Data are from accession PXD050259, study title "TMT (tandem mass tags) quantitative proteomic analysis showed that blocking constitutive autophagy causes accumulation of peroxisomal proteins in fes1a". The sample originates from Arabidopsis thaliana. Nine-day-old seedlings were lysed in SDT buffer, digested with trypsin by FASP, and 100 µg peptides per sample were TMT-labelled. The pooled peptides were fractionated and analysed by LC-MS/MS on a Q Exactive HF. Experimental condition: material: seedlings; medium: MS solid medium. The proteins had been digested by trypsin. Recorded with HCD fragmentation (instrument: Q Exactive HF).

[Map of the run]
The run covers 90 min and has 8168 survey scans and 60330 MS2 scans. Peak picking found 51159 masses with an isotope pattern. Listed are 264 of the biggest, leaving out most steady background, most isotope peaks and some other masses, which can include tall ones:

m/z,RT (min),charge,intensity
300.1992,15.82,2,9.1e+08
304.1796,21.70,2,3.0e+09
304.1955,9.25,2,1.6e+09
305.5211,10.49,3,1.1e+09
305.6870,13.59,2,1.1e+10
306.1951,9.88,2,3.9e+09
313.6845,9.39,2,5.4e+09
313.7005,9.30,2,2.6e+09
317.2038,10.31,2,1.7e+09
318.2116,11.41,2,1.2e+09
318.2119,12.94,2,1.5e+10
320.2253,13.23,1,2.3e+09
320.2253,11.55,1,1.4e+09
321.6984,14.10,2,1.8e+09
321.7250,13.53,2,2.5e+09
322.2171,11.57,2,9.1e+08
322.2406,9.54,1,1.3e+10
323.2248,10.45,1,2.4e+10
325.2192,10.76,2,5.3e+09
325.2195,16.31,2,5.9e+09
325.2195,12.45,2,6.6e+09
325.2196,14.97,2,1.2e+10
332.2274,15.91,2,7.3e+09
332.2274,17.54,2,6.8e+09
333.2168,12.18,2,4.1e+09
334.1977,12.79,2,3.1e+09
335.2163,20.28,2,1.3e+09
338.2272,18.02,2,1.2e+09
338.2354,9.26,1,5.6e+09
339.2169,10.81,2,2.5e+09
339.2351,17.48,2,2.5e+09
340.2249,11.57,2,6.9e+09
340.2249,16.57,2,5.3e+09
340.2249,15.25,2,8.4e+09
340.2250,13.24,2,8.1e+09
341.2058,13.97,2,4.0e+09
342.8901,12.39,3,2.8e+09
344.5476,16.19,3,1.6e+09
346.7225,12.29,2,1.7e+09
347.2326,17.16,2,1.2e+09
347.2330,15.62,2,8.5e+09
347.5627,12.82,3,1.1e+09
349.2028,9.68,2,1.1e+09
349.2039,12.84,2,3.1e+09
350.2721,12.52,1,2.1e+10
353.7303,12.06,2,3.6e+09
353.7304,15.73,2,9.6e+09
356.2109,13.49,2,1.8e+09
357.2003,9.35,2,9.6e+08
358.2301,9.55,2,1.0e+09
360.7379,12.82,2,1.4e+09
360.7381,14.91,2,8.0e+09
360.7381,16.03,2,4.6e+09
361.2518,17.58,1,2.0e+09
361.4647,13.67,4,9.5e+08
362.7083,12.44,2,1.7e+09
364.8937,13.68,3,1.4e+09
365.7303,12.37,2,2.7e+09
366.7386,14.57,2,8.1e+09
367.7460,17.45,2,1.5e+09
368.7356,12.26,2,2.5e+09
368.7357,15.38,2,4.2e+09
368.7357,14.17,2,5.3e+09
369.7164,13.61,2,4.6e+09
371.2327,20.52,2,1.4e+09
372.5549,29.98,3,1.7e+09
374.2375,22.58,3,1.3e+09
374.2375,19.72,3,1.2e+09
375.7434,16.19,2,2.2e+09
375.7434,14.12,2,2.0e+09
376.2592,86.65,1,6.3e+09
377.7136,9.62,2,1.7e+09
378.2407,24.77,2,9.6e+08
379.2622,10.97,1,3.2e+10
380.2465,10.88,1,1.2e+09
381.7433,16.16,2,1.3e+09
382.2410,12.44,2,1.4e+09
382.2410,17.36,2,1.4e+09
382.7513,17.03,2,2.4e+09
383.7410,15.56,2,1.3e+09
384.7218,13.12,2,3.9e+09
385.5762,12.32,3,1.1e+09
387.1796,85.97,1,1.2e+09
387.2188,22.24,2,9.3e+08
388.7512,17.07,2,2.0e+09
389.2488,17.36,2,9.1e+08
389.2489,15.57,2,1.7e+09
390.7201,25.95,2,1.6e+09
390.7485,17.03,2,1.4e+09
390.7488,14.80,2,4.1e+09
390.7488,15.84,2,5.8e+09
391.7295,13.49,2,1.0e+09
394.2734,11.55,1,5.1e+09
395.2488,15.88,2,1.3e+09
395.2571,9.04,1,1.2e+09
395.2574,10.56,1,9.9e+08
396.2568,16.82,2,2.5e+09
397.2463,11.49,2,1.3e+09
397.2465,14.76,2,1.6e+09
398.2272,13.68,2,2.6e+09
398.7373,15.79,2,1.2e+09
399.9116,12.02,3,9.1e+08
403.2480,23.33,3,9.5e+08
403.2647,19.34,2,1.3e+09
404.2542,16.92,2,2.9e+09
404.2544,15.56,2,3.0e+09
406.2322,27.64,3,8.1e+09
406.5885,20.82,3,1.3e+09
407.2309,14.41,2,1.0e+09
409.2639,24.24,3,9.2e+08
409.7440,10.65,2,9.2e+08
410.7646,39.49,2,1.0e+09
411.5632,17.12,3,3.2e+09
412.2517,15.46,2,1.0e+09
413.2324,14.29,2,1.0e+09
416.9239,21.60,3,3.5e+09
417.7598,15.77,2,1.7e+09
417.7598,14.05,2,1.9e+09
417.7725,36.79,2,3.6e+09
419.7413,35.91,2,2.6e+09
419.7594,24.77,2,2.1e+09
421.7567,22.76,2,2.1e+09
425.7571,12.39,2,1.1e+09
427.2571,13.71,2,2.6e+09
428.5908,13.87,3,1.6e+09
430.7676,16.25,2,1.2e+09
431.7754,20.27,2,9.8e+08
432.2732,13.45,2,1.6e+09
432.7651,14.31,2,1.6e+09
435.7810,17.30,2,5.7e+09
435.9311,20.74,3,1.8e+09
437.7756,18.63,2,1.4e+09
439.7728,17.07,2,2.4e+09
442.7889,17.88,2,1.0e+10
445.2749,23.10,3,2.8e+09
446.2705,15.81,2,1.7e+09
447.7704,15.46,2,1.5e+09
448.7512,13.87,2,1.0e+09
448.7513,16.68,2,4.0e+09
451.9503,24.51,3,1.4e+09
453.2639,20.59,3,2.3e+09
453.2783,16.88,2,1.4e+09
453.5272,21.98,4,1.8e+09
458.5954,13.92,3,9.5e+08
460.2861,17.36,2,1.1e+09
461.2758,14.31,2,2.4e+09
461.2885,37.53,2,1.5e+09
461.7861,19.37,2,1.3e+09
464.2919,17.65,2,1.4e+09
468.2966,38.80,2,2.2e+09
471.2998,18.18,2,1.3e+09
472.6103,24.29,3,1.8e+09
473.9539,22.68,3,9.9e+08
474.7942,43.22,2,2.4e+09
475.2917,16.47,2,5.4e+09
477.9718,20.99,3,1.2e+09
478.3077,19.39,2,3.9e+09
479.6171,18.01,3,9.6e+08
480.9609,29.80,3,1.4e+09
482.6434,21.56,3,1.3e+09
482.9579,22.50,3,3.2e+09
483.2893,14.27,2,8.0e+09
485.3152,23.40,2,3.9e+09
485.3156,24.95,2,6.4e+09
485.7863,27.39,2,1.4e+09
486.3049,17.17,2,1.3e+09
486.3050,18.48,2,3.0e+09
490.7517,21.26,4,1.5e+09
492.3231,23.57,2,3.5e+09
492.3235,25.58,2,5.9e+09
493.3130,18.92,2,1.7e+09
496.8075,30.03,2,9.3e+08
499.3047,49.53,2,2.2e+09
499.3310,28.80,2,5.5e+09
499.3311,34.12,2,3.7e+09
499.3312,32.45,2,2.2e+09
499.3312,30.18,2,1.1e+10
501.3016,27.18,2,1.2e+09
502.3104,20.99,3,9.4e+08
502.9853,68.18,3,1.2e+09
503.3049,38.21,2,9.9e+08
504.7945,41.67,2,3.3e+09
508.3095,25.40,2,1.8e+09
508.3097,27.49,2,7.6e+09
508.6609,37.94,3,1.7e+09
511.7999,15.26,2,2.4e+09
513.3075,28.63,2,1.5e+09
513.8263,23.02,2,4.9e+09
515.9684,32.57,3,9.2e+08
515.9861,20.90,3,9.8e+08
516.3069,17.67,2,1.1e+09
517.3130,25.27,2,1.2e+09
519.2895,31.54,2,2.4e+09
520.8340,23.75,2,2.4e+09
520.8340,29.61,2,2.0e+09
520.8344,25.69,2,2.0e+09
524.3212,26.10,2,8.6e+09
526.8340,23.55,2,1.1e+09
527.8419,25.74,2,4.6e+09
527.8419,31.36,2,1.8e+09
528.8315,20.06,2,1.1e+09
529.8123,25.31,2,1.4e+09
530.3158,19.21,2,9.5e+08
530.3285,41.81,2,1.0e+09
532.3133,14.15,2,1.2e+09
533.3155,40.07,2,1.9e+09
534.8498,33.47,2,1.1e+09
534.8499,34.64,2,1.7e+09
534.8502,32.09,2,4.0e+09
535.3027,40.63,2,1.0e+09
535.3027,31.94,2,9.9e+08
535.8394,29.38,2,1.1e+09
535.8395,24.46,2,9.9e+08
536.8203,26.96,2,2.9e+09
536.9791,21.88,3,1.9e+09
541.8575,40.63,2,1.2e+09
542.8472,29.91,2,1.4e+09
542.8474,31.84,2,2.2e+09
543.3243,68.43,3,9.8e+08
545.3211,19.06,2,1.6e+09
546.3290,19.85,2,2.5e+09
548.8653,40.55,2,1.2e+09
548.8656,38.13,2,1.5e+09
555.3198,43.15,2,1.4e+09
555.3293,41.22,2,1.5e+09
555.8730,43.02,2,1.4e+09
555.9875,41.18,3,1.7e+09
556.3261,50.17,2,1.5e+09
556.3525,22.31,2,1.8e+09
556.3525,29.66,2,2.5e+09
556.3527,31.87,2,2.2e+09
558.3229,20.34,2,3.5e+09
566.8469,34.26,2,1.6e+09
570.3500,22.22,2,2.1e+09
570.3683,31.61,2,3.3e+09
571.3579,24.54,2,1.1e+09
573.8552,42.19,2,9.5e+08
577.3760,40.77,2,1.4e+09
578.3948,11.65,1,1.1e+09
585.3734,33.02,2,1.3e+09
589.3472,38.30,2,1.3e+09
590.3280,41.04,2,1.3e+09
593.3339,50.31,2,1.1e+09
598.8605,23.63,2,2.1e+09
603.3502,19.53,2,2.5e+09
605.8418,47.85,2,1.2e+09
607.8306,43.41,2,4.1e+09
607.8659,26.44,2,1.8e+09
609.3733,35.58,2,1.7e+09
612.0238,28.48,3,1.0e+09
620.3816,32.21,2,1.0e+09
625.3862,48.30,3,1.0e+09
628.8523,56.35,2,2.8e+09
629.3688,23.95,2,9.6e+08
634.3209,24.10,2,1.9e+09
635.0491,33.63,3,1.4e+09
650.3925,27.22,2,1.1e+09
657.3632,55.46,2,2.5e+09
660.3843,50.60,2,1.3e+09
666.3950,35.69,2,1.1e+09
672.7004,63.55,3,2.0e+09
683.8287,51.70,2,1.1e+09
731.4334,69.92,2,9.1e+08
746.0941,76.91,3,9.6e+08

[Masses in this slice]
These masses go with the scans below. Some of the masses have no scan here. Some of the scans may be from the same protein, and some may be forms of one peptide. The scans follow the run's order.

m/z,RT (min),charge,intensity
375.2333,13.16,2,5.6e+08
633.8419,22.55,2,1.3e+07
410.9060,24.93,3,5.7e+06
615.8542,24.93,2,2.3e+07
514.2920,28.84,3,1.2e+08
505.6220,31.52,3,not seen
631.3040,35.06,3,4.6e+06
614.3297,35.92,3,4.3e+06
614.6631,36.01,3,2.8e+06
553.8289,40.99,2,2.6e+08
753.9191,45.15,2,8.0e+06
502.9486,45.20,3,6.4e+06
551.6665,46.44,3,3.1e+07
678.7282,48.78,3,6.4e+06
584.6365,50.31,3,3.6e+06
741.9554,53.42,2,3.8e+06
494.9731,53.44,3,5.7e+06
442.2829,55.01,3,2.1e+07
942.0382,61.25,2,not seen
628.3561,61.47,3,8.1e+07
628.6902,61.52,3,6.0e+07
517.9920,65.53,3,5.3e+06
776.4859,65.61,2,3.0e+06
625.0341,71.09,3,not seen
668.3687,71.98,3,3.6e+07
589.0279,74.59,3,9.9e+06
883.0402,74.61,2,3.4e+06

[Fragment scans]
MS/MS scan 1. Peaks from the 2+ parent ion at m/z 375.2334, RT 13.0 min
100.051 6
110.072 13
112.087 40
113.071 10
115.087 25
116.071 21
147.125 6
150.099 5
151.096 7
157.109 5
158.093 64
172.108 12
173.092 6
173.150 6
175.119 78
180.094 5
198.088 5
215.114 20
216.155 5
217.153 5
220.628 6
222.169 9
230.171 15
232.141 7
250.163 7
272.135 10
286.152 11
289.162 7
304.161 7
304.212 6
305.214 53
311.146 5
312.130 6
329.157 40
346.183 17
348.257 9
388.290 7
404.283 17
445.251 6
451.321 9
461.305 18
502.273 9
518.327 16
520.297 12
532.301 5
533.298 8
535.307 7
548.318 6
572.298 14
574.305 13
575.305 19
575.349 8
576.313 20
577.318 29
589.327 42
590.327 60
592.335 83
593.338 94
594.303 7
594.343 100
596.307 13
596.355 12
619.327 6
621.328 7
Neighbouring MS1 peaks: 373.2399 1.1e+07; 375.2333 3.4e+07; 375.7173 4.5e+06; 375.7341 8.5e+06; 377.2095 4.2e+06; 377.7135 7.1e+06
Match: no confident match

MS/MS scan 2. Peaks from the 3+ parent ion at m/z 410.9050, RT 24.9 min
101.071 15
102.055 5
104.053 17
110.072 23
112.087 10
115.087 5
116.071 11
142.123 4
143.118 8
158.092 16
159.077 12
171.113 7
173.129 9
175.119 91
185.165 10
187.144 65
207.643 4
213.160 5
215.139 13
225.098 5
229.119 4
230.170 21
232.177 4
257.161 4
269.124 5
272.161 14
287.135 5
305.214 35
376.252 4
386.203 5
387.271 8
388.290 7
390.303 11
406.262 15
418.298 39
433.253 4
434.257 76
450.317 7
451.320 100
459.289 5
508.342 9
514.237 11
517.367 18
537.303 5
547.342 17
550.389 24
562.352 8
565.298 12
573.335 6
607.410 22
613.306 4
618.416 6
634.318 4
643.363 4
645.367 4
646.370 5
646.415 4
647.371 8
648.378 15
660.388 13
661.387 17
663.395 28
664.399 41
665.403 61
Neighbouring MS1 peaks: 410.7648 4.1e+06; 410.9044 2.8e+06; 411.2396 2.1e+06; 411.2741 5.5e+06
Match: [+304.2071]-IVTVSHDR
Certainty: probable, 90%
From: Actin-related protein 2/3 complex subunit 1A (ARPC1A, O80856) (or a close relative)
Annotated peaks:
- H immonium, 110.072
- R-NH3 immonium, 112.087
- y1-NH3, 158.092
- y1, 175.119
- cleaved tag, 305.214
- a1, 390.303
- b1, 418.298
- y4, 514.237
- b2, 517.367
- y5, 613.306
- b3, 618.416

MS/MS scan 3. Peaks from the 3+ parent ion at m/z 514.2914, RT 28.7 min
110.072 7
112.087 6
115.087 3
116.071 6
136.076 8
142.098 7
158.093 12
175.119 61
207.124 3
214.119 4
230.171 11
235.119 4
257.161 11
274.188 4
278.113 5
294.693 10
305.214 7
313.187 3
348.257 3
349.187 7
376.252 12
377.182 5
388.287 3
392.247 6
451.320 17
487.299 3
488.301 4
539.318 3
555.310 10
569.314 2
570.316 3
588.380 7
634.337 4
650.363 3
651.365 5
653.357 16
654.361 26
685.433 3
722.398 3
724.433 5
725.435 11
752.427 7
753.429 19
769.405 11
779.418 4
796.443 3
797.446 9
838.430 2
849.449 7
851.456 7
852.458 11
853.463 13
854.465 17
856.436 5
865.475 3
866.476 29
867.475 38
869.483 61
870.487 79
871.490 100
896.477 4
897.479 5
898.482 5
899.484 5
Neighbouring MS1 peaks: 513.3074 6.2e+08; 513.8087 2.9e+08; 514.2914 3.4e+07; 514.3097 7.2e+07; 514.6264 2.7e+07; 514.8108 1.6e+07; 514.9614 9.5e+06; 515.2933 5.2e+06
Match: [+304.2071]-SYVDSPHK[+304.2071]
Certainty: secure, 99%
From: RNA-binding protein CP33, chloroplastic (CP33, Q39061)
Annotated peaks:
- H immonium, 110.072
- Y immonium, 136.076
- y2(2+), 294.693
- cleaved tag, 305.214
- b1, 392.247
- y1, 451.320
- b2, 555.310
- y2, 588.380
- y3, 685.433
- b4, 769.405
- b5-H2O, 838.430
- b5, 856.436
- y5-H2O, 869.483
Probable second peptide in the scan: [+304.2071]-AYGGVVR (2+), giving y1 175.119, y2 274.188, y5 487.299, b2 539.318, y6 650.363, b4 653.357, b5 752.427

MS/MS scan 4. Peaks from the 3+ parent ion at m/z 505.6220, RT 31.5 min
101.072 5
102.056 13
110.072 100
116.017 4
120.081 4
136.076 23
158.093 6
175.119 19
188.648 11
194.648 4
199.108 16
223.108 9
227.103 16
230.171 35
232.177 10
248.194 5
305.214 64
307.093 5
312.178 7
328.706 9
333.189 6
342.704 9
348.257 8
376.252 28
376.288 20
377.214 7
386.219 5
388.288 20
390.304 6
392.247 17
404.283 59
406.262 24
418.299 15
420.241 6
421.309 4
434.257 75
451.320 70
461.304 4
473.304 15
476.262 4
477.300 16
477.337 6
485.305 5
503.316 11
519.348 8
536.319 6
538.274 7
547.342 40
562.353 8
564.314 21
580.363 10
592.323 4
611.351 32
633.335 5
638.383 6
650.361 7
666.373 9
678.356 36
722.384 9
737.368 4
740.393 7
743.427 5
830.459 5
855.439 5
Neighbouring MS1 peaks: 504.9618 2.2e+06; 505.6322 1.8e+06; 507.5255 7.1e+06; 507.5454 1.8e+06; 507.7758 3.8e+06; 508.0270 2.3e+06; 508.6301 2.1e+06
Match: [+304.2071]-ELHSYEK[+304.2071] as its M+1 isotope
Certainty: secure, 99%
From: Tubulin-folding cofactor A (TFCA, O04350)
Annotated peaks:
- E immonium, 102.056
- H immonium, 110.072
- Y immonium, 136.076
- cleaved tag, 305.214
- b3(2+), 342.704
- b4-H2O(2+), 377.214
- b4(2+), 386.219
- a1, 406.262
- b1, 434.257
- y1, 451.320
- a2, 519.348
- b2, 547.342
- y2-H2O, 562.353
- y2, 580.363
- y3, 743.427
- y4, 830.459

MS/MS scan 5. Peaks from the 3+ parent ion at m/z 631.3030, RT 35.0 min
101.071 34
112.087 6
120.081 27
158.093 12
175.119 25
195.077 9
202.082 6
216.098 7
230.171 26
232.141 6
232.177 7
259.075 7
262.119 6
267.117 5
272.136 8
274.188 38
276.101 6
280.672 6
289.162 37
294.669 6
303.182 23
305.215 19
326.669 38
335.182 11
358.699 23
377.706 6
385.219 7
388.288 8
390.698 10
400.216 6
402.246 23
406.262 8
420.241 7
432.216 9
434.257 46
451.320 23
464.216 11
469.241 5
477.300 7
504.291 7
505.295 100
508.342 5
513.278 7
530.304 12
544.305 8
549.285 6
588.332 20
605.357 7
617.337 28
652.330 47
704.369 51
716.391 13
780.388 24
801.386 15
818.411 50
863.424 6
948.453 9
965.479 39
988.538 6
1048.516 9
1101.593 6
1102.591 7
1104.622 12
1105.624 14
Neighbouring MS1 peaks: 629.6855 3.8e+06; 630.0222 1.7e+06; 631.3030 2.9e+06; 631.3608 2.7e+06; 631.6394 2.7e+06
Match: [+304.2071]-EAM[+15.9949]QM[+15.9949]FNSSQIGGR
Certainty: secure, 99%
From: RNA-binding protein CP33, chloroplastic (CP33, Q39061)
Annotated peaks:
- Q immonium, 101.071
- R-NH3 immonium, 112.087
- F immonium, 120.081
- y1-NH3, 158.093
- y1, 175.119
- internal NS, 202.082
- internal SQ, 216.098
- y2, 232.141
- internal FN, 262.119
- y3-NH3, 272.136
- internal M[+15.9949]Q, 276.101
- y3, 289.162
- cleaved tag, 305.215
- y4-NH3, 385.219
- y4, 402.246
- a1, 406.262
- b1, 434.257
- a2, 477.300
- b2, 505.295
- y5-NH3, 513.278
- y5, 530.304
- b3-CH4SO, 588.332
- y6, 617.337
- b3, 652.330
- y7, 704.369
- b4-CH4SO, 716.391
- b4, 780.388
- y8-NH3, 801.386
- y8, 818.411
- b5-CH4SO, 863.424
- y9-NH3, 948.453
- y9, 965.479
- y10-CH4SO, 1048.516

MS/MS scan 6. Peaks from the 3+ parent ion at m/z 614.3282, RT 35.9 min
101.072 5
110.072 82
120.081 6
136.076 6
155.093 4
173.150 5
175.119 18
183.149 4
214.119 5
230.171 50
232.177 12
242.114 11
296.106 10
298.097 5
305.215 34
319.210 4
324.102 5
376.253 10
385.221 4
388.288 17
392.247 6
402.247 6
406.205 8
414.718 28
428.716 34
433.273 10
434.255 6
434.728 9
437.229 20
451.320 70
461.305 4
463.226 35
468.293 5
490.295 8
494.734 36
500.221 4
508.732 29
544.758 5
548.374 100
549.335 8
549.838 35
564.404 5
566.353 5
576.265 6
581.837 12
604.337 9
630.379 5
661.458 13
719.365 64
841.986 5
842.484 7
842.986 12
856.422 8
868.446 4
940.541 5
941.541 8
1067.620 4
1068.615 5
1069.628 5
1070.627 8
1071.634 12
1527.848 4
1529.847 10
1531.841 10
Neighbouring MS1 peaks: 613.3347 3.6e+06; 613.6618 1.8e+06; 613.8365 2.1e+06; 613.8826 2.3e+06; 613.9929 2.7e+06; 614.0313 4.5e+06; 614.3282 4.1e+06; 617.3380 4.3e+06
Match: [+304.2071]-ANNDHC[+57.0215]YIPK[+304.2071] as its M+1 isotope
Certainty: secure, 99%
From: Pre-mRNA-processing factor 17 (Q9XIJ3)
Annotated peaks:
- H immonium, 110.072
- Y immonium, 136.076
- internal C[+57.0215]Y-CO, 296.106
- internal HC[+57.0215], 298.097
- cleaved tag, 305.215
- internal C[+57.0215]Y, 324.102
- b1, 376.253
- b5(2+), 428.716
- y1, 451.320
- b2, 490.295
- b6-NH3(2+), 500.221
- b6(2+), 508.732
- y2, 548.374
- b3, 604.337
- y3, 661.458
- b4, 719.365
- b5, 856.422

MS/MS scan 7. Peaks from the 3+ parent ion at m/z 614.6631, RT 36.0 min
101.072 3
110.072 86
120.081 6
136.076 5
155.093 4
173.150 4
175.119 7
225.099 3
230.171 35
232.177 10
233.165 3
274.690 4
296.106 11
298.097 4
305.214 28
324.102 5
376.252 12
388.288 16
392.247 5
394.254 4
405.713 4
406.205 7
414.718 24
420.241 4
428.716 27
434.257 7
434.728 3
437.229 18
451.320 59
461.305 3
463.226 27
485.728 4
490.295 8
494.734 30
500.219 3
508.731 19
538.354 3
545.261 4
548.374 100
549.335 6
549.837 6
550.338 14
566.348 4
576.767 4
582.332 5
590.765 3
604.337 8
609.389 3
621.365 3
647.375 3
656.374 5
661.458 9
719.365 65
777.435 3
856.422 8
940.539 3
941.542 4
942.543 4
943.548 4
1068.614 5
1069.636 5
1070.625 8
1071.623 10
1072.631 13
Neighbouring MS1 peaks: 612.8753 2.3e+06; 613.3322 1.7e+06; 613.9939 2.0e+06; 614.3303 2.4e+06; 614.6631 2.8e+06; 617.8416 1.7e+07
Match: [+304.2071]-ANNDHC[+57.0215]YIPK[+304.2071] as its M+2 isotope
Certainty: secure, 99%
From: Pre-mRNA-processing factor 17 (Q9XIJ3)
Annotated peaks:
- H immonium, 110.072
- Y immonium, 136.076
- y2(2+), 274.690
- internal C[+57.0215]Y-CO, 296.106
- internal HC[+57.0215], 298.097
- cleaved tag, 305.214
- internal C[+57.0215]Y, 324.102
- b1, 376.252
- b5(2+), 428.716
- y1, 451.320
- b2, 490.295
- b6-NH3(2+), 500.219
- b6(2+), 508.731
- y2, 548.374
- b3, 604.337
- y3, 661.458
- b4, 719.365
- b5, 856.422

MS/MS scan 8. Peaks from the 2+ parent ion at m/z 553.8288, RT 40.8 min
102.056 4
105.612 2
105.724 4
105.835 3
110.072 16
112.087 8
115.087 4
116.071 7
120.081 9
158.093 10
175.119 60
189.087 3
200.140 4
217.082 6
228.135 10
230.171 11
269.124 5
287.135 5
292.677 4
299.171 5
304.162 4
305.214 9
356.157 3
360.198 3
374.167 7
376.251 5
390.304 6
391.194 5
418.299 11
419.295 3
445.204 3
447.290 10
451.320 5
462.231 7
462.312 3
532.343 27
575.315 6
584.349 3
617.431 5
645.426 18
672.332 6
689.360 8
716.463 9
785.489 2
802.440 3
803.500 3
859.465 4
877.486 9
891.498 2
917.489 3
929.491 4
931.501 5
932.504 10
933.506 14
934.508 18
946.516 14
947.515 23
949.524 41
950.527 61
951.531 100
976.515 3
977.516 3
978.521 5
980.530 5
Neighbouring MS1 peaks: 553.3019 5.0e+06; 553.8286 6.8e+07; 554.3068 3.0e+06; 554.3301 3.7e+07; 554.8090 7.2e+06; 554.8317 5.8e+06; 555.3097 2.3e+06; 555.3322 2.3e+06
Match: [+304.2071]-LNLASER
Certainty: secure, 99%
From: RNA-binding protein CP33, chloroplastic (CP33, Q39061)
Annotated peaks:
- E immonium, 102.056
- R-NH3 immonium, 112.087
- y1-NH3, 158.093
- y1, 175.119
- y2-NH3, 287.135
- internal NLA, 299.171
- y2, 304.162
- cleaved tag, 305.214
- y3-NH3, 374.167
- a1, 390.304
- y3, 391.194
- b1, 418.299
- y4-NH3, 445.204
- y4, 462.231
- b2, 532.343
- y5, 575.315
- a3, 617.431
- b3, 645.426
- y6-NH3, 672.332
- y6, 689.360
- b4, 716.463
- b5-H2O, 785.489
- b5, 803.500

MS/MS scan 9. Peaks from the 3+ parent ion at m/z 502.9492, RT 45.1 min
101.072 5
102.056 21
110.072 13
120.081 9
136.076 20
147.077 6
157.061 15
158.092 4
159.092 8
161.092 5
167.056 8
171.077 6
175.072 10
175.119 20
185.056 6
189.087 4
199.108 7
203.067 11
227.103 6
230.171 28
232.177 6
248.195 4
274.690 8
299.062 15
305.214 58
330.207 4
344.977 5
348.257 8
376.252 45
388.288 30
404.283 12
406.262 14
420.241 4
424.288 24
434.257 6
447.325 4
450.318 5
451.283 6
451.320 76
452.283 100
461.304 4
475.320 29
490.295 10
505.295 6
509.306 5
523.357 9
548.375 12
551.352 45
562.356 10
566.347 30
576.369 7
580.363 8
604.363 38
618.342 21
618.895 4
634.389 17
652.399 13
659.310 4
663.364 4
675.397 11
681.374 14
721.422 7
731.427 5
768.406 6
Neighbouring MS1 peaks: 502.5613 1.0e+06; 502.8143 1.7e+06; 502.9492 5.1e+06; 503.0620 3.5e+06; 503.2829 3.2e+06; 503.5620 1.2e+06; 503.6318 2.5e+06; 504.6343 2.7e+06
Match: [+304.2071]-FVTSSDDK[+304.2071]
Certainty: secure, 99%
From: Pre-mRNA-processing factor 17 (Q9XIJ3)
Annotated peaks:
- F immonium, 120.081
- cleaved tag, 305.214
- a1, 424.288
- y1, 451.320
- b1, 452.283
- a2, 523.357
- b2, 551.352
- y2, 566.347
- b3-H2O, 634.389
- b3, 652.399
- y3-H2O, 663.364
- y3, 681.374
- b4-H2O, 721.422
- y4, 768.406

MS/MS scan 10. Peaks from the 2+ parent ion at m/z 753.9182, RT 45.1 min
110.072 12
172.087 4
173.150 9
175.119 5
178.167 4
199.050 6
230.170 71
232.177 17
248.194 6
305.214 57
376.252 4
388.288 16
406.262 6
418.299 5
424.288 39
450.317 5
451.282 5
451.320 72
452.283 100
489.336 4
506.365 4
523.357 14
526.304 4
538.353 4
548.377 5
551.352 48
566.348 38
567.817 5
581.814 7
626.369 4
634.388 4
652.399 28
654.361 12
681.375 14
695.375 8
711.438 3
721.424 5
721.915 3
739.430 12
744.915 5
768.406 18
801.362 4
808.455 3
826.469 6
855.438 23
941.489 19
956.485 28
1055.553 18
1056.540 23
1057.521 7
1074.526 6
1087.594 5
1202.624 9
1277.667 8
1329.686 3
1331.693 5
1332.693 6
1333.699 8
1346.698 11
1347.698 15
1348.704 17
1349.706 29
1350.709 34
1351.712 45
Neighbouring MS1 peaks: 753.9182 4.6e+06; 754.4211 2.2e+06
Same neutral mass as scan 9, in a different charge state and at about the same time. The peaks in common include that scan's b1, b2, b3, y1, y2, y3 and y4.
Match: [+304.2071]-FVTSSDDK[+304.2071]
Certainty: secure, 99%
From: Pre-mRNA-processing factor 17 (Q9XIJ3)
Annotated peaks:
- cleaved tag, 305.214
- a1, 424.288
- y1, 451.320
- b1, 452.283
- a2, 523.357
- b2, 551.352
- y2, 566.348
- b3-H2O, 634.388
- b3, 652.399
- y3, 681.375
- a4, 711.438
- b4-H2O, 721.424
- b4, 739.430
- precursor-H2O(2+), 744.915
- y4, 768.406
- b5-H2O, 808.455
- b5, 826.469
- y5, 855.438
- b6, 941.489
- y6, 956.485
- y7, 1055.553

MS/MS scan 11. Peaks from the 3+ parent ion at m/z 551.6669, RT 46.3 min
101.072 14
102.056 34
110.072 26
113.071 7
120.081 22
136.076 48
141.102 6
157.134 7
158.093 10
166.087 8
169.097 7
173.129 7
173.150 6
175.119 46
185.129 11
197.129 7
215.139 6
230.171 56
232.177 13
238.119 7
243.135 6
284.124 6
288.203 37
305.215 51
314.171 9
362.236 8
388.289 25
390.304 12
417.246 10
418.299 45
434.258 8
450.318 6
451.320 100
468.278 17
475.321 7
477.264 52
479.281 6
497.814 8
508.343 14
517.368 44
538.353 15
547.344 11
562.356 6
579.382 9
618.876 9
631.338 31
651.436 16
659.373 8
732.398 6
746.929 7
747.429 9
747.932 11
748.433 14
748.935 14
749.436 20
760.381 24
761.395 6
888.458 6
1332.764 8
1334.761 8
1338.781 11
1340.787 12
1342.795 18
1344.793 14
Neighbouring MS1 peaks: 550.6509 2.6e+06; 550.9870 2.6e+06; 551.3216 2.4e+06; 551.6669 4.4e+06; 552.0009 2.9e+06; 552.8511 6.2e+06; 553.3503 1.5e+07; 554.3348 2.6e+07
Match: [+304.2071]-K[+304.2071]QELEELR
Certainty: probable, 90%
From: hypothetical protein (At1g28510, A0A654EDP4)
Annotated peaks:
- Q immonium, 101.072
- E immonium, 102.056
- y1-NH3, 158.093
- y1, 175.119
- y2, 288.203
- cleaved tag, 305.215
- y3, 417.246
- b3(2+), 497.814
- b5(2+), 618.876
- y5, 659.373

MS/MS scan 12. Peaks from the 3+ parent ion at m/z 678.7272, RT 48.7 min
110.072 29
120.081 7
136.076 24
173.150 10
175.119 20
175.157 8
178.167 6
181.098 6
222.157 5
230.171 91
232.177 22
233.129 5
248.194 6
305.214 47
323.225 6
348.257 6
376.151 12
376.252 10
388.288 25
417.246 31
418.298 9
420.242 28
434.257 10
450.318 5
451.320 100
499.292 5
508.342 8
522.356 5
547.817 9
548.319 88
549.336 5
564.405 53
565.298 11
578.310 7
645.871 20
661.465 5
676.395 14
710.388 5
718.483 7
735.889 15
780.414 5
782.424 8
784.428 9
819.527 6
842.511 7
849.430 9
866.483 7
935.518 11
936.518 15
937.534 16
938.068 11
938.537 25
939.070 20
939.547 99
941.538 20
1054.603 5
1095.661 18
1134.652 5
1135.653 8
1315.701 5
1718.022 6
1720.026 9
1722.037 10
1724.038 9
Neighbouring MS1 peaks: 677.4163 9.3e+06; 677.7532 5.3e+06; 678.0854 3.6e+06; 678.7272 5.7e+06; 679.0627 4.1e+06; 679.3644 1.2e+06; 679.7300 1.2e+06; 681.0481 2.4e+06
Match: [+304.2071]-DK[+304.2071]GADPYDLK[+304.2071]
Certainty: probable, 90%
From: Tubulin-folding cofactor A (TFCA, O04350)
Annotated peaks:
- Y immonium, 136.076
- cleaved tag, 305.214
- internal DPY, 376.151
- b1, 420.242
- y1, 451.320
- b5(2+), 548.319
- y2, 564.405
- internal K[+304.2071]GAD, 676.395
- b8(2+), 735.889
- y5, 939.547

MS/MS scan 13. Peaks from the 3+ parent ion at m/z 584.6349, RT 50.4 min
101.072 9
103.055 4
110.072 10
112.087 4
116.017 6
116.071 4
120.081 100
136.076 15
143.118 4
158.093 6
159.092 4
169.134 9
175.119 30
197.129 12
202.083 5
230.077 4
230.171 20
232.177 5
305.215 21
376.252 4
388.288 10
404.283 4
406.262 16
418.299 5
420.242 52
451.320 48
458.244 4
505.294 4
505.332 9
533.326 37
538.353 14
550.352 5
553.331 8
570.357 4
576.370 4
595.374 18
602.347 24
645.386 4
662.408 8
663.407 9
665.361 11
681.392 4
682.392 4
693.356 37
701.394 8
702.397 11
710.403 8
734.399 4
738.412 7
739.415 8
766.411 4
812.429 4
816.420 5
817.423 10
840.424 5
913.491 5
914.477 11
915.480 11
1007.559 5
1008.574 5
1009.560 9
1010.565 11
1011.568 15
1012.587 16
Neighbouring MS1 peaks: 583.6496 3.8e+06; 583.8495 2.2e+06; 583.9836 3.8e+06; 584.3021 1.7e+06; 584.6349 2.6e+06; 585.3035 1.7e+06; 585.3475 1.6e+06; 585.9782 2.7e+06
Match: [+304.2071]-DIC[+57.0215]FSNDGSK[+304.2071] as its M+1 isotope
Certainty: probable, 90%
Other contenders: [+304.2071]-DIC[+57.0215]FSN[+0.9840]DGSK[+304.2071] [outside chance, 10%]
From: Pre-mRNA-processing factor 17 (Q9XIJ3)
Annotated peaks (first sequence):
- F immonium, 120.081
- internal SN, 202.083
- internal ND, 230.077
- cleaved tag, 305.215
- b1, 420.242
- y1, 451.320
- a2, 505.332
- b2, 533.326
- y2, 538.353
- y3, 595.374
- a3, 665.361
- b3, 693.356
- y4, 710.403
- a4, 812.429
- b4, 840.424

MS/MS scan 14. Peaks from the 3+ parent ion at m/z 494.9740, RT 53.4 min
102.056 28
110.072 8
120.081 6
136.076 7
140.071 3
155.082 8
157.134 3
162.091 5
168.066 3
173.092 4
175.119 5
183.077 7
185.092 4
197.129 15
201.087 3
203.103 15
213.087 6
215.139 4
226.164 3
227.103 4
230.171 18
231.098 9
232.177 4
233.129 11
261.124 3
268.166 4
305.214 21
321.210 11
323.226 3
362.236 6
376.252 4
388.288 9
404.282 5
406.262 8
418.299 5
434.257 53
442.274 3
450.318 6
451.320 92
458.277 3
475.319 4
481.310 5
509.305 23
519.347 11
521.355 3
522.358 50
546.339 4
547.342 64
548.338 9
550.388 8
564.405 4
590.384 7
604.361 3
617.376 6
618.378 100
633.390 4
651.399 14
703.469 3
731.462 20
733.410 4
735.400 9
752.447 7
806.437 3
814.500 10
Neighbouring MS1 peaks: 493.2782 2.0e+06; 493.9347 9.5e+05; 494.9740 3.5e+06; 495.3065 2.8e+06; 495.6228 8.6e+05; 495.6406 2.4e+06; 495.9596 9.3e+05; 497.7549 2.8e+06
Match: [+304.2071]-EIALTEAK[+304.2071]
Certainty: secure, 99%
From: Splicing factor SF3a60 homolog (ATO, Q9FG01)
Annotated peaks:
- E immonium, 102.056
- internal EA-CO, 173.092
- internal EA-H2O, 183.077
- internal LT-H2O, 197.129
- internal EA, 201.087
- internal TE-CO, 203.103
- internal TE-H2O, 213.087
- internal LT, 215.139
- y1(2+), 226.164
- internal TE, 231.098
- cleaved tag, 305.214
- a1, 406.262
- b1, 434.257
- y1, 451.320
- a2, 519.347
- y2, 522.358
- b2, 547.342
- a3, 590.384
- b3, 618.378
- y3-H2O, 633.390
- y3, 651.399
- a4, 703.469
- b4, 731.462
- y4, 752.447
- b5-H2O, 814.500

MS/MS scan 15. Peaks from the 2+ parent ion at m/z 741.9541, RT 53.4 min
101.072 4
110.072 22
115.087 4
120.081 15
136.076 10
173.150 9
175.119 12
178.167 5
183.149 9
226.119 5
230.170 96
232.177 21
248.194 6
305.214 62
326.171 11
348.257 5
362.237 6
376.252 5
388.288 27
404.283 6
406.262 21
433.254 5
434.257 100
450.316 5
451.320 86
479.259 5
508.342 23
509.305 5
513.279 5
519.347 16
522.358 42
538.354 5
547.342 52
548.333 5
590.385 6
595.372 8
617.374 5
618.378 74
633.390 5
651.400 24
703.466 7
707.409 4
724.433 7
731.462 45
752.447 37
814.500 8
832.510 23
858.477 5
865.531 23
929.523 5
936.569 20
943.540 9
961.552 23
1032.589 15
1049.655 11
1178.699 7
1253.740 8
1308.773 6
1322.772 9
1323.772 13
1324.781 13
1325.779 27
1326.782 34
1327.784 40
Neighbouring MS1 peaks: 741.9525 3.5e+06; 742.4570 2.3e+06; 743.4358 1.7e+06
The same neutral mass as scan 14, in a different charge state and at about the same time. Recurring here: that scan's b1, b2, b3, b4, y1, y2, y3 and y4.
Match: [+304.2071]-EIALTEAK[+304.2071]
Certainty: secure, 99%
From: Splicing factor SF3a60 homolog (ATO, Q9FG01)
Annotated peaks:
- cleaved tag, 305.214
- a1, 406.262
- b1, 434.257
- y1, 451.320
- a2, 519.347
- y2, 522.358
- b2, 547.342
- a3, 590.385
- b3, 618.378
- y3-H2O, 633.390
- y3, 651.400
- a4, 703.466
- b4, 731.462
- y4, 752.447
- b5-H2O, 814.500
- b5, 832.510
- y5, 865.531
- y6, 936.569
- b6-H2O, 943.540
- b6, 961.552
- b7, 1032.589
- y7, 1049.655

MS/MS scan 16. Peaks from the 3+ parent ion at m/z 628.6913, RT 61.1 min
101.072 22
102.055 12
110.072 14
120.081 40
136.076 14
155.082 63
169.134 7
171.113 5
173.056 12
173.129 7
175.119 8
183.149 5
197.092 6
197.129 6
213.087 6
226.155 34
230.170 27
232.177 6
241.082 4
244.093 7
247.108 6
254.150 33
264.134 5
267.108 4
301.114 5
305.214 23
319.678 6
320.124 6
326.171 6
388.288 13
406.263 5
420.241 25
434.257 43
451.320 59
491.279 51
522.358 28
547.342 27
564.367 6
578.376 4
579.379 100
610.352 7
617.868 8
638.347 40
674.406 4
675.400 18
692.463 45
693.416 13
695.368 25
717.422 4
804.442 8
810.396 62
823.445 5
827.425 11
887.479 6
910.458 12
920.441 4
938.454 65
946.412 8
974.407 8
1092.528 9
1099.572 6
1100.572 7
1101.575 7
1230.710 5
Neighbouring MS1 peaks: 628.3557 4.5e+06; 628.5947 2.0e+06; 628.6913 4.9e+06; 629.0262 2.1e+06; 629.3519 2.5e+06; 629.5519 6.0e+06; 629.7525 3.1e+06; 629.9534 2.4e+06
Match: [+304.2071]-DAFGDQPGVLGAK[+304.2071] as its M+1 isotope
Certainty: secure, 99%
From: RNA-binding protein CP33, chloroplastic (CP33, Q39061)
Annotated peaks:
- Q immonium, 101.072
- F immonium, 120.081
- internal PG, 155.082
- internal LG, 171.113
- internal GD, 173.056
- internal DQ, 244.093
- internal PGV, 254.150
- internal GDQ, 301.114
- cleaved tag, 305.214
- internal FGD, 320.124
- b1, 420.241
- y1, 451.320
- b2, 491.279
- y2, 522.358
- y3, 579.379
- a3, 610.352
- b3, 638.347
- y4, 692.463
- b4, 695.368
- b5, 810.396
- a6, 910.458
- b6-H2O, 920.441
- b6, 938.454
- b8, 1092.528

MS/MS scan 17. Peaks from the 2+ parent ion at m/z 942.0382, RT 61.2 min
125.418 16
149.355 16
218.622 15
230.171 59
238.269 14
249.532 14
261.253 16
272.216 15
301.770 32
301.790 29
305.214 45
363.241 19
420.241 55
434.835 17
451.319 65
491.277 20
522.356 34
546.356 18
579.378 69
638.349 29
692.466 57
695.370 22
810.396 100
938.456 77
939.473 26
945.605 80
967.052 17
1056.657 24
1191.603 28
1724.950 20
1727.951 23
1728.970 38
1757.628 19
Match: [+304.2071]-DAFGDQPGVLGAK[+304.2071]
Certainty: probable, 90%
From: RNA-binding protein CP33, chloroplastic (CP33, Q39061)
Annotated peaks:
- cleaved tag, 305.214
- b1, 420.241
- y1, 451.319
- b2, 491.277
- y2, 522.356
- y3, 579.378
- b3, 638.349
- y4, 692.466
- b4, 695.370
- b5, 810.396
- b6, 938.456
- y7, 945.605
- b9, 1191.603

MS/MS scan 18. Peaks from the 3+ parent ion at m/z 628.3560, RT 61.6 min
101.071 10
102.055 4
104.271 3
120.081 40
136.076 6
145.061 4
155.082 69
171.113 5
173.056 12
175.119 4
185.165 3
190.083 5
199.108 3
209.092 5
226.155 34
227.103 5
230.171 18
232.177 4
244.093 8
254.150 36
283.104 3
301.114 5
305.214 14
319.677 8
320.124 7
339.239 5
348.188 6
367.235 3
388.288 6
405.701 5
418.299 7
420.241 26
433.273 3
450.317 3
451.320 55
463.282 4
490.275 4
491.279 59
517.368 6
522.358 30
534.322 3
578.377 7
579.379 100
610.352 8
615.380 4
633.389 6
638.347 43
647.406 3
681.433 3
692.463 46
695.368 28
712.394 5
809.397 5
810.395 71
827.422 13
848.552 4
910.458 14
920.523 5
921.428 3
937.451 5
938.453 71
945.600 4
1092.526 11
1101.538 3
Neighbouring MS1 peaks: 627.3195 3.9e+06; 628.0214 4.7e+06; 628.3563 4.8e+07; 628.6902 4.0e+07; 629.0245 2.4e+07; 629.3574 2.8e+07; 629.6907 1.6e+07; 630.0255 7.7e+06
The same neutral mass as scan 17, in a different charge state and at about the same time. Shared peaks include scan 17's b4, b5, b6, y1, y2, y3, y4 and y7.
Match: [+304.2071]-DAFGDQPGVLGAK[+304.2071]
Certainty: secure, 99%
From: RNA-binding protein CP33, chloroplastic (CP33, Q39061)
Annotated peaks:
- Q immonium, 101.071
- F immonium, 120.081
- internal GD-CO, 145.061
- internal PG, 155.082
- internal LG, 171.113
- internal GD, 173.056
- internal DQ, 244.093
- internal PGV, 254.150
- internal GDQ, 301.114
- cleaved tag, 305.214
- internal FGD, 320.124
- internal PGVL, 367.235
- b1, 420.241
- y1, 451.320
- a2, 463.282
- b2, 491.279
- y2, 522.358
- y3, 579.379
- a3, 610.352
- b3, 638.347
- y4, 692.463
- b4, 695.368
- b5, 810.395
- y6, 848.552
- a6, 910.458
- b6-NH3, 921.428
- b6, 938.453
- y7, 945.600
- b8, 1092.526

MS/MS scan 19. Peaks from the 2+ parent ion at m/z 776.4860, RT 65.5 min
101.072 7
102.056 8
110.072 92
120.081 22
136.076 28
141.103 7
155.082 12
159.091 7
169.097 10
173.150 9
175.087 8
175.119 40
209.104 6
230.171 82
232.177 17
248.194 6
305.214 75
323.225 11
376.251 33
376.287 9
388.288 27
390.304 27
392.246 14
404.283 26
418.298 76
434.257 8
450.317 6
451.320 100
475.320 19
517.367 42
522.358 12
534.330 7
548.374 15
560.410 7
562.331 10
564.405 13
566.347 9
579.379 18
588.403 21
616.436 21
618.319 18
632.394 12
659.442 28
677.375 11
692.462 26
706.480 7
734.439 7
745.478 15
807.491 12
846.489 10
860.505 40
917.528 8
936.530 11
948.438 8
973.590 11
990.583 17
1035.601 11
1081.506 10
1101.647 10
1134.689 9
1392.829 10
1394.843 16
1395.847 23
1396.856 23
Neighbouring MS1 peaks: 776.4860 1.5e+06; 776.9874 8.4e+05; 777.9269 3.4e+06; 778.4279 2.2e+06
Match: [+304.2071]-LVVEDLQK[+304.2071]
Certainty: secure, 99%
From: Splicing factor SF3a60 homolog (ATO, Q9FG01)
Annotated peaks:
- Q immonium, 101.072
- E immonium, 102.056
- cleaved tag, 305.214
- a1, 390.304
- b1, 418.298
- y1, 451.320
- b2, 517.367
- y2, 579.379
- b3, 616.436
- y3, 692.462
- b4, 745.478
- y4, 807.491
- b5, 860.505
- y5, 936.530
- b6, 973.590
- y6, 1035.601
- b7, 1101.647

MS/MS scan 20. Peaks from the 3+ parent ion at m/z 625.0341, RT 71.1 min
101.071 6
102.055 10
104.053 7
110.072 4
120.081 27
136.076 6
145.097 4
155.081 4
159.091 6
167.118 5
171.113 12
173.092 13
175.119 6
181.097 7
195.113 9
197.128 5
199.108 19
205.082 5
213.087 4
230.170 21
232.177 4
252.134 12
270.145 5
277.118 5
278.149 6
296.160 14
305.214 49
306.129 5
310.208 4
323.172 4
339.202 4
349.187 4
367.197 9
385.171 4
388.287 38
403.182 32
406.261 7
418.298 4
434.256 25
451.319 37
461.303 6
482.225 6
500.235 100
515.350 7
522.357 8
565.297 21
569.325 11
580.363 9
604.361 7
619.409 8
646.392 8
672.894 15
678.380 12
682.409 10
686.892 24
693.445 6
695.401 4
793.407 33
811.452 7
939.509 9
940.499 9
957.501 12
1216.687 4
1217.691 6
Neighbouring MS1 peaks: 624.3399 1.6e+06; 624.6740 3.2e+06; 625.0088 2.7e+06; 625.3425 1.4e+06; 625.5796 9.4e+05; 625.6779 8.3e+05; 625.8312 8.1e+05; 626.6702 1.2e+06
Match: [+304.2071]-TYIEQIQLEK[+304.2071]
Certainty: probable, 90%
From: Inorganic pyrophosphatase TTM2 (TTM2, Q9C664)
Annotated peaks:
- Q immonium, 101.071
- E immonium, 102.055
- Y immonium, 136.076
- cleaved tag, 305.214
- b1, 406.261
- y1, 451.319
- b2, 569.325
- y2, 580.363
- b3, 682.409
- y3, 693.445
- b4, 811.452
- b5, 939.509

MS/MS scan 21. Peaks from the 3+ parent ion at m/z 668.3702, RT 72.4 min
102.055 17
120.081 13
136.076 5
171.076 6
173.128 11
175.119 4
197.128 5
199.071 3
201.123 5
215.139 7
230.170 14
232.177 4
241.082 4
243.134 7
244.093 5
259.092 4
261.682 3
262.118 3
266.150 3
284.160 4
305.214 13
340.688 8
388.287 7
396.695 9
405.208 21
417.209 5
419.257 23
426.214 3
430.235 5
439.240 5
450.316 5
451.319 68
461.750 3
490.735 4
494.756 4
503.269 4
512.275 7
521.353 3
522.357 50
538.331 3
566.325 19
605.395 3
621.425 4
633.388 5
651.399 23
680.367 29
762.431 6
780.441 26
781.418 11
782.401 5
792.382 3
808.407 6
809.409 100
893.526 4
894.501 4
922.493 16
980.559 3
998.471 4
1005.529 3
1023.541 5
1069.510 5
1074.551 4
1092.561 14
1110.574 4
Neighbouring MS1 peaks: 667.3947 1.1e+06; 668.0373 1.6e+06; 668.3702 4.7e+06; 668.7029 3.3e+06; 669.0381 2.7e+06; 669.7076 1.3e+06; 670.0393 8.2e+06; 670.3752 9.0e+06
Match: [+304.2071]-NFNEITSIEEAK[+304.2071]
Certainty: secure, 99%
From: Splicing factor SF3a60 homolog (ATO, Q9FG01)
Annotated peaks:
- E immonium, 102.055
- F immonium, 120.081
- internal SI-CO, 173.128
- internal IT-H2O, 197.128
- internal SI, 201.123
- internal IT, 215.139
- internal EE-H2O, 241.082
- internal EI, 243.134
- internal NE, 244.093
- internal EE, 259.092
- y2(2+), 261.682
- internal FN, 262.118
- cleaved tag, 305.214
- b1, 419.257
- y1, 451.319
- y2, 522.357
- a2, 538.331
- b2, 566.325
- y3-H2O, 633.388
- y3, 651.399
- b3, 680.367
- y4-H2O, 762.431
- y4, 780.441
- a4, 781.418
- b4-NH3, 792.382
- b4, 809.409
- y5, 893.526
- a5, 894.501
- b5, 922.493
- y6, 980.559
- b6-H2O, 1005.529
- b6, 1023.541
- b7-H2O, 1092.561
- b7, 1110.574
Probable second peptide in the scan: [+304.2071]-FDNTSEALEAVAK[+304.2071] (3+), giving y3 621.425, b4 782.401, b6 998.471, b7 1069.510

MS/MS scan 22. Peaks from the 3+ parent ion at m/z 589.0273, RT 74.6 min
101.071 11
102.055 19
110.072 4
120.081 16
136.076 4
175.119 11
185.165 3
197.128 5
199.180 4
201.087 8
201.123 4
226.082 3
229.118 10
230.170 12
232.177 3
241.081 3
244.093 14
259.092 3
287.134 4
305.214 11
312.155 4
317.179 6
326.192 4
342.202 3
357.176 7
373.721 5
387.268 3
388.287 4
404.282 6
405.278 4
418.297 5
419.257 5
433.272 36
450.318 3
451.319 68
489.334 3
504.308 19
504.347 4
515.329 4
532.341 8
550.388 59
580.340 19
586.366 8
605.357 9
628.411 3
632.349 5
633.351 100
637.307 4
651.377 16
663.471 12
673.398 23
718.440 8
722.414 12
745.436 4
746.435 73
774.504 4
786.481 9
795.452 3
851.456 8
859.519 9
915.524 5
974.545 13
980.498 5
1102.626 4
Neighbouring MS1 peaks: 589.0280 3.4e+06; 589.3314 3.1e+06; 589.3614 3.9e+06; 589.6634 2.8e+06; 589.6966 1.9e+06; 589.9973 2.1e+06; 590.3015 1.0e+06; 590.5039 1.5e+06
Match: [+304.2071]-QAEIIDQLVK[+304.2071]
Certainty: secure, 99%
From: COP9 signalosome complex subunit 7 (CSN7, Q94JU3)
Annotated peaks:
- Q immonium, 101.071
- E immonium, 102.055
- internal AE, 201.087
- internal ID-CO, 201.123
- internal ID, 229.118
- internal DQ, 244.093
- cleaved tag, 305.214
- internal IID, 342.202
- internal IDQ, 357.176
- a1, 405.278
- b1, 433.272
- y1, 451.319
- b2, 504.308
- y2, 550.388
- a3, 605.357
- b3, 633.351
- y3, 663.471
- a4, 718.440
- b4, 746.435
- y4-NH3, 774.504
- b5, 859.519
- b6, 974.545
Probable second peptide in the scan: [+304.2071]-QFAAEEISAQVLR (3+), giving y1 175.119, y3 387.268, y4 515.329, b2 580.340, y5 586.366, b3 651.377, y6 673.398, b4 722.414, y7 786.481, b5 851.456, y8 915.524, b6 980.498

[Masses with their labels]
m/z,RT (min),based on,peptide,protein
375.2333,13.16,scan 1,not assigned,-
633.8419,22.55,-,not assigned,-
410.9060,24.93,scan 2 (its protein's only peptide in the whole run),[+304.2071]-IVTVSHDR,ARPC1A (or a close relative) (rests on one peptide)
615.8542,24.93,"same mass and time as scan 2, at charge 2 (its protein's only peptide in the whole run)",[+304.2071]-IVTVSHDR,ARPC1A (or a close relative) (rests on one peptide)
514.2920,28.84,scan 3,[+304.2071]-SYVDSPHK[+304.2071],CP33
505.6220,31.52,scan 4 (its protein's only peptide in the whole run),[+304.2071]-ELHSYEK[+304.2071] as its M+1 isotope,TFCA (rests on one peptide)
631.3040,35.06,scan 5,[+304.2071]-EAM[+15.9949]QM[+15.9949]FNSSQIGGR,CP33
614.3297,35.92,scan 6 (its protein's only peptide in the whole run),[+304.2071]-ANNDHC[+57.0215]YIPK[+304.2071] as its M+1 isotope,Pre-mRNA-processing factor 17 (Q9XIJ3) (rests on one peptide)
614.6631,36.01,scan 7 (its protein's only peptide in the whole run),[+304.2071]-ANNDHC[+57.0215]YIPK[+304.2071] as its M+2 isotope,Pre-mRNA-processing factor 17 (Q9XIJ3) (rests on one peptide)
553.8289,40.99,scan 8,[+304.2071]-LNLASER,CP33
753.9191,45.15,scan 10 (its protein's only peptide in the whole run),[+304.2071]-FVTSSDDK[+304.2071],Pre-mRNA-processing factor 17 (Q9XIJ3) (rests on one peptide)
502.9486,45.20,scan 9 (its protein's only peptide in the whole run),[+304.2071]-FVTSSDDK[+304.2071],Pre-mRNA-processing factor 17 (Q9XIJ3) (rests on one peptide)
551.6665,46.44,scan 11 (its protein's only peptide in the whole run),[+304.2071]-K[+304.2071]QELEELR,hypothetical protein (A0A654EDP4) (rests on one peptide)
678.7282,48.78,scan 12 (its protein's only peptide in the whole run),[+304.2071]-DK[+304.2071]GADPYDLK[+304.2071],TFCA (rests on one peptide)
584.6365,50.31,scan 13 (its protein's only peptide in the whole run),[+304.2071]-DIC[+57.0215]FSNDGSK[+304.2071] as its M+1 isotope,Pre-mRNA-processing factor 17 (Q9XIJ3) (rests on one peptide)
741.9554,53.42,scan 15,[+304.2071]-EIALTEAK[+304.2071],ATO
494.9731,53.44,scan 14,[+304.2071]-EIALTEAK[+304.2071],ATO
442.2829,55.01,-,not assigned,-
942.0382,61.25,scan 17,[+304.2071]-DAFGDQPGVLGAK[+304.2071],CP33
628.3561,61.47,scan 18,[+304.2071]-DAFGDQPGVLGAK[+304.2071],CP33
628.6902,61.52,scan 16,[+304.2071]-DAFGDQPGVLGAK[+304.2071] as its M+1 isotope,CP33
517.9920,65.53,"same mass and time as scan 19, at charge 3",[+304.2071]-LVVEDLQK[+304.2071],ATO
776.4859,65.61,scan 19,[+304.2071]-LVVEDLQK[+304.2071],ATO
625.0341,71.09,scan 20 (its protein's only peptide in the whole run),[+304.2071]-TYIEQIQLEK[+304.2071],TTM2 (rests on one peptide)
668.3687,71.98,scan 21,[+304.2071]-NFNEITSIEEAK[+304.2071],ATO
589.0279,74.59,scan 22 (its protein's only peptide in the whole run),[+304.2071]-QAEIIDQLVK[+304.2071],CSN7 (rests on one peptide)
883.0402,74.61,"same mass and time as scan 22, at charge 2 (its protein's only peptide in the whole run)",[+304.2071]-QAEIIDQLVK[+304.2071],CSN7 (rests on one peptide)

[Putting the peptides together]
- Scans 3, 5, 8, 16, 17 and 18: 4 peptides of RNA-binding protein CP33, chloroplastic (CP33, Q39061). These scans cover residues 172-185, 213-220, 237-249 and 292-298 of its 329 residues.
- Scans 4 and 12: 2 peptides of Tubulin-folding cofactor A (TFCA, O04350). These scans cover residues 20-26 and 40-49 of its 113 residues.
- Scans 6, 7, 9, 10 and 13: 3 peptides of Pre-mRNA-processing factor 17 (Q9XIJ3). These scans cover residues 263-272, 331-340 and 427-434 of its 616 residues.
- Scans 14, 15, 19 and 21: 3 peptides of Splicing factor SF3a60 homolog (ATO, Q9FG01). These scans cover residues 22-29, 321-328 and 448-459 of its 504 residues.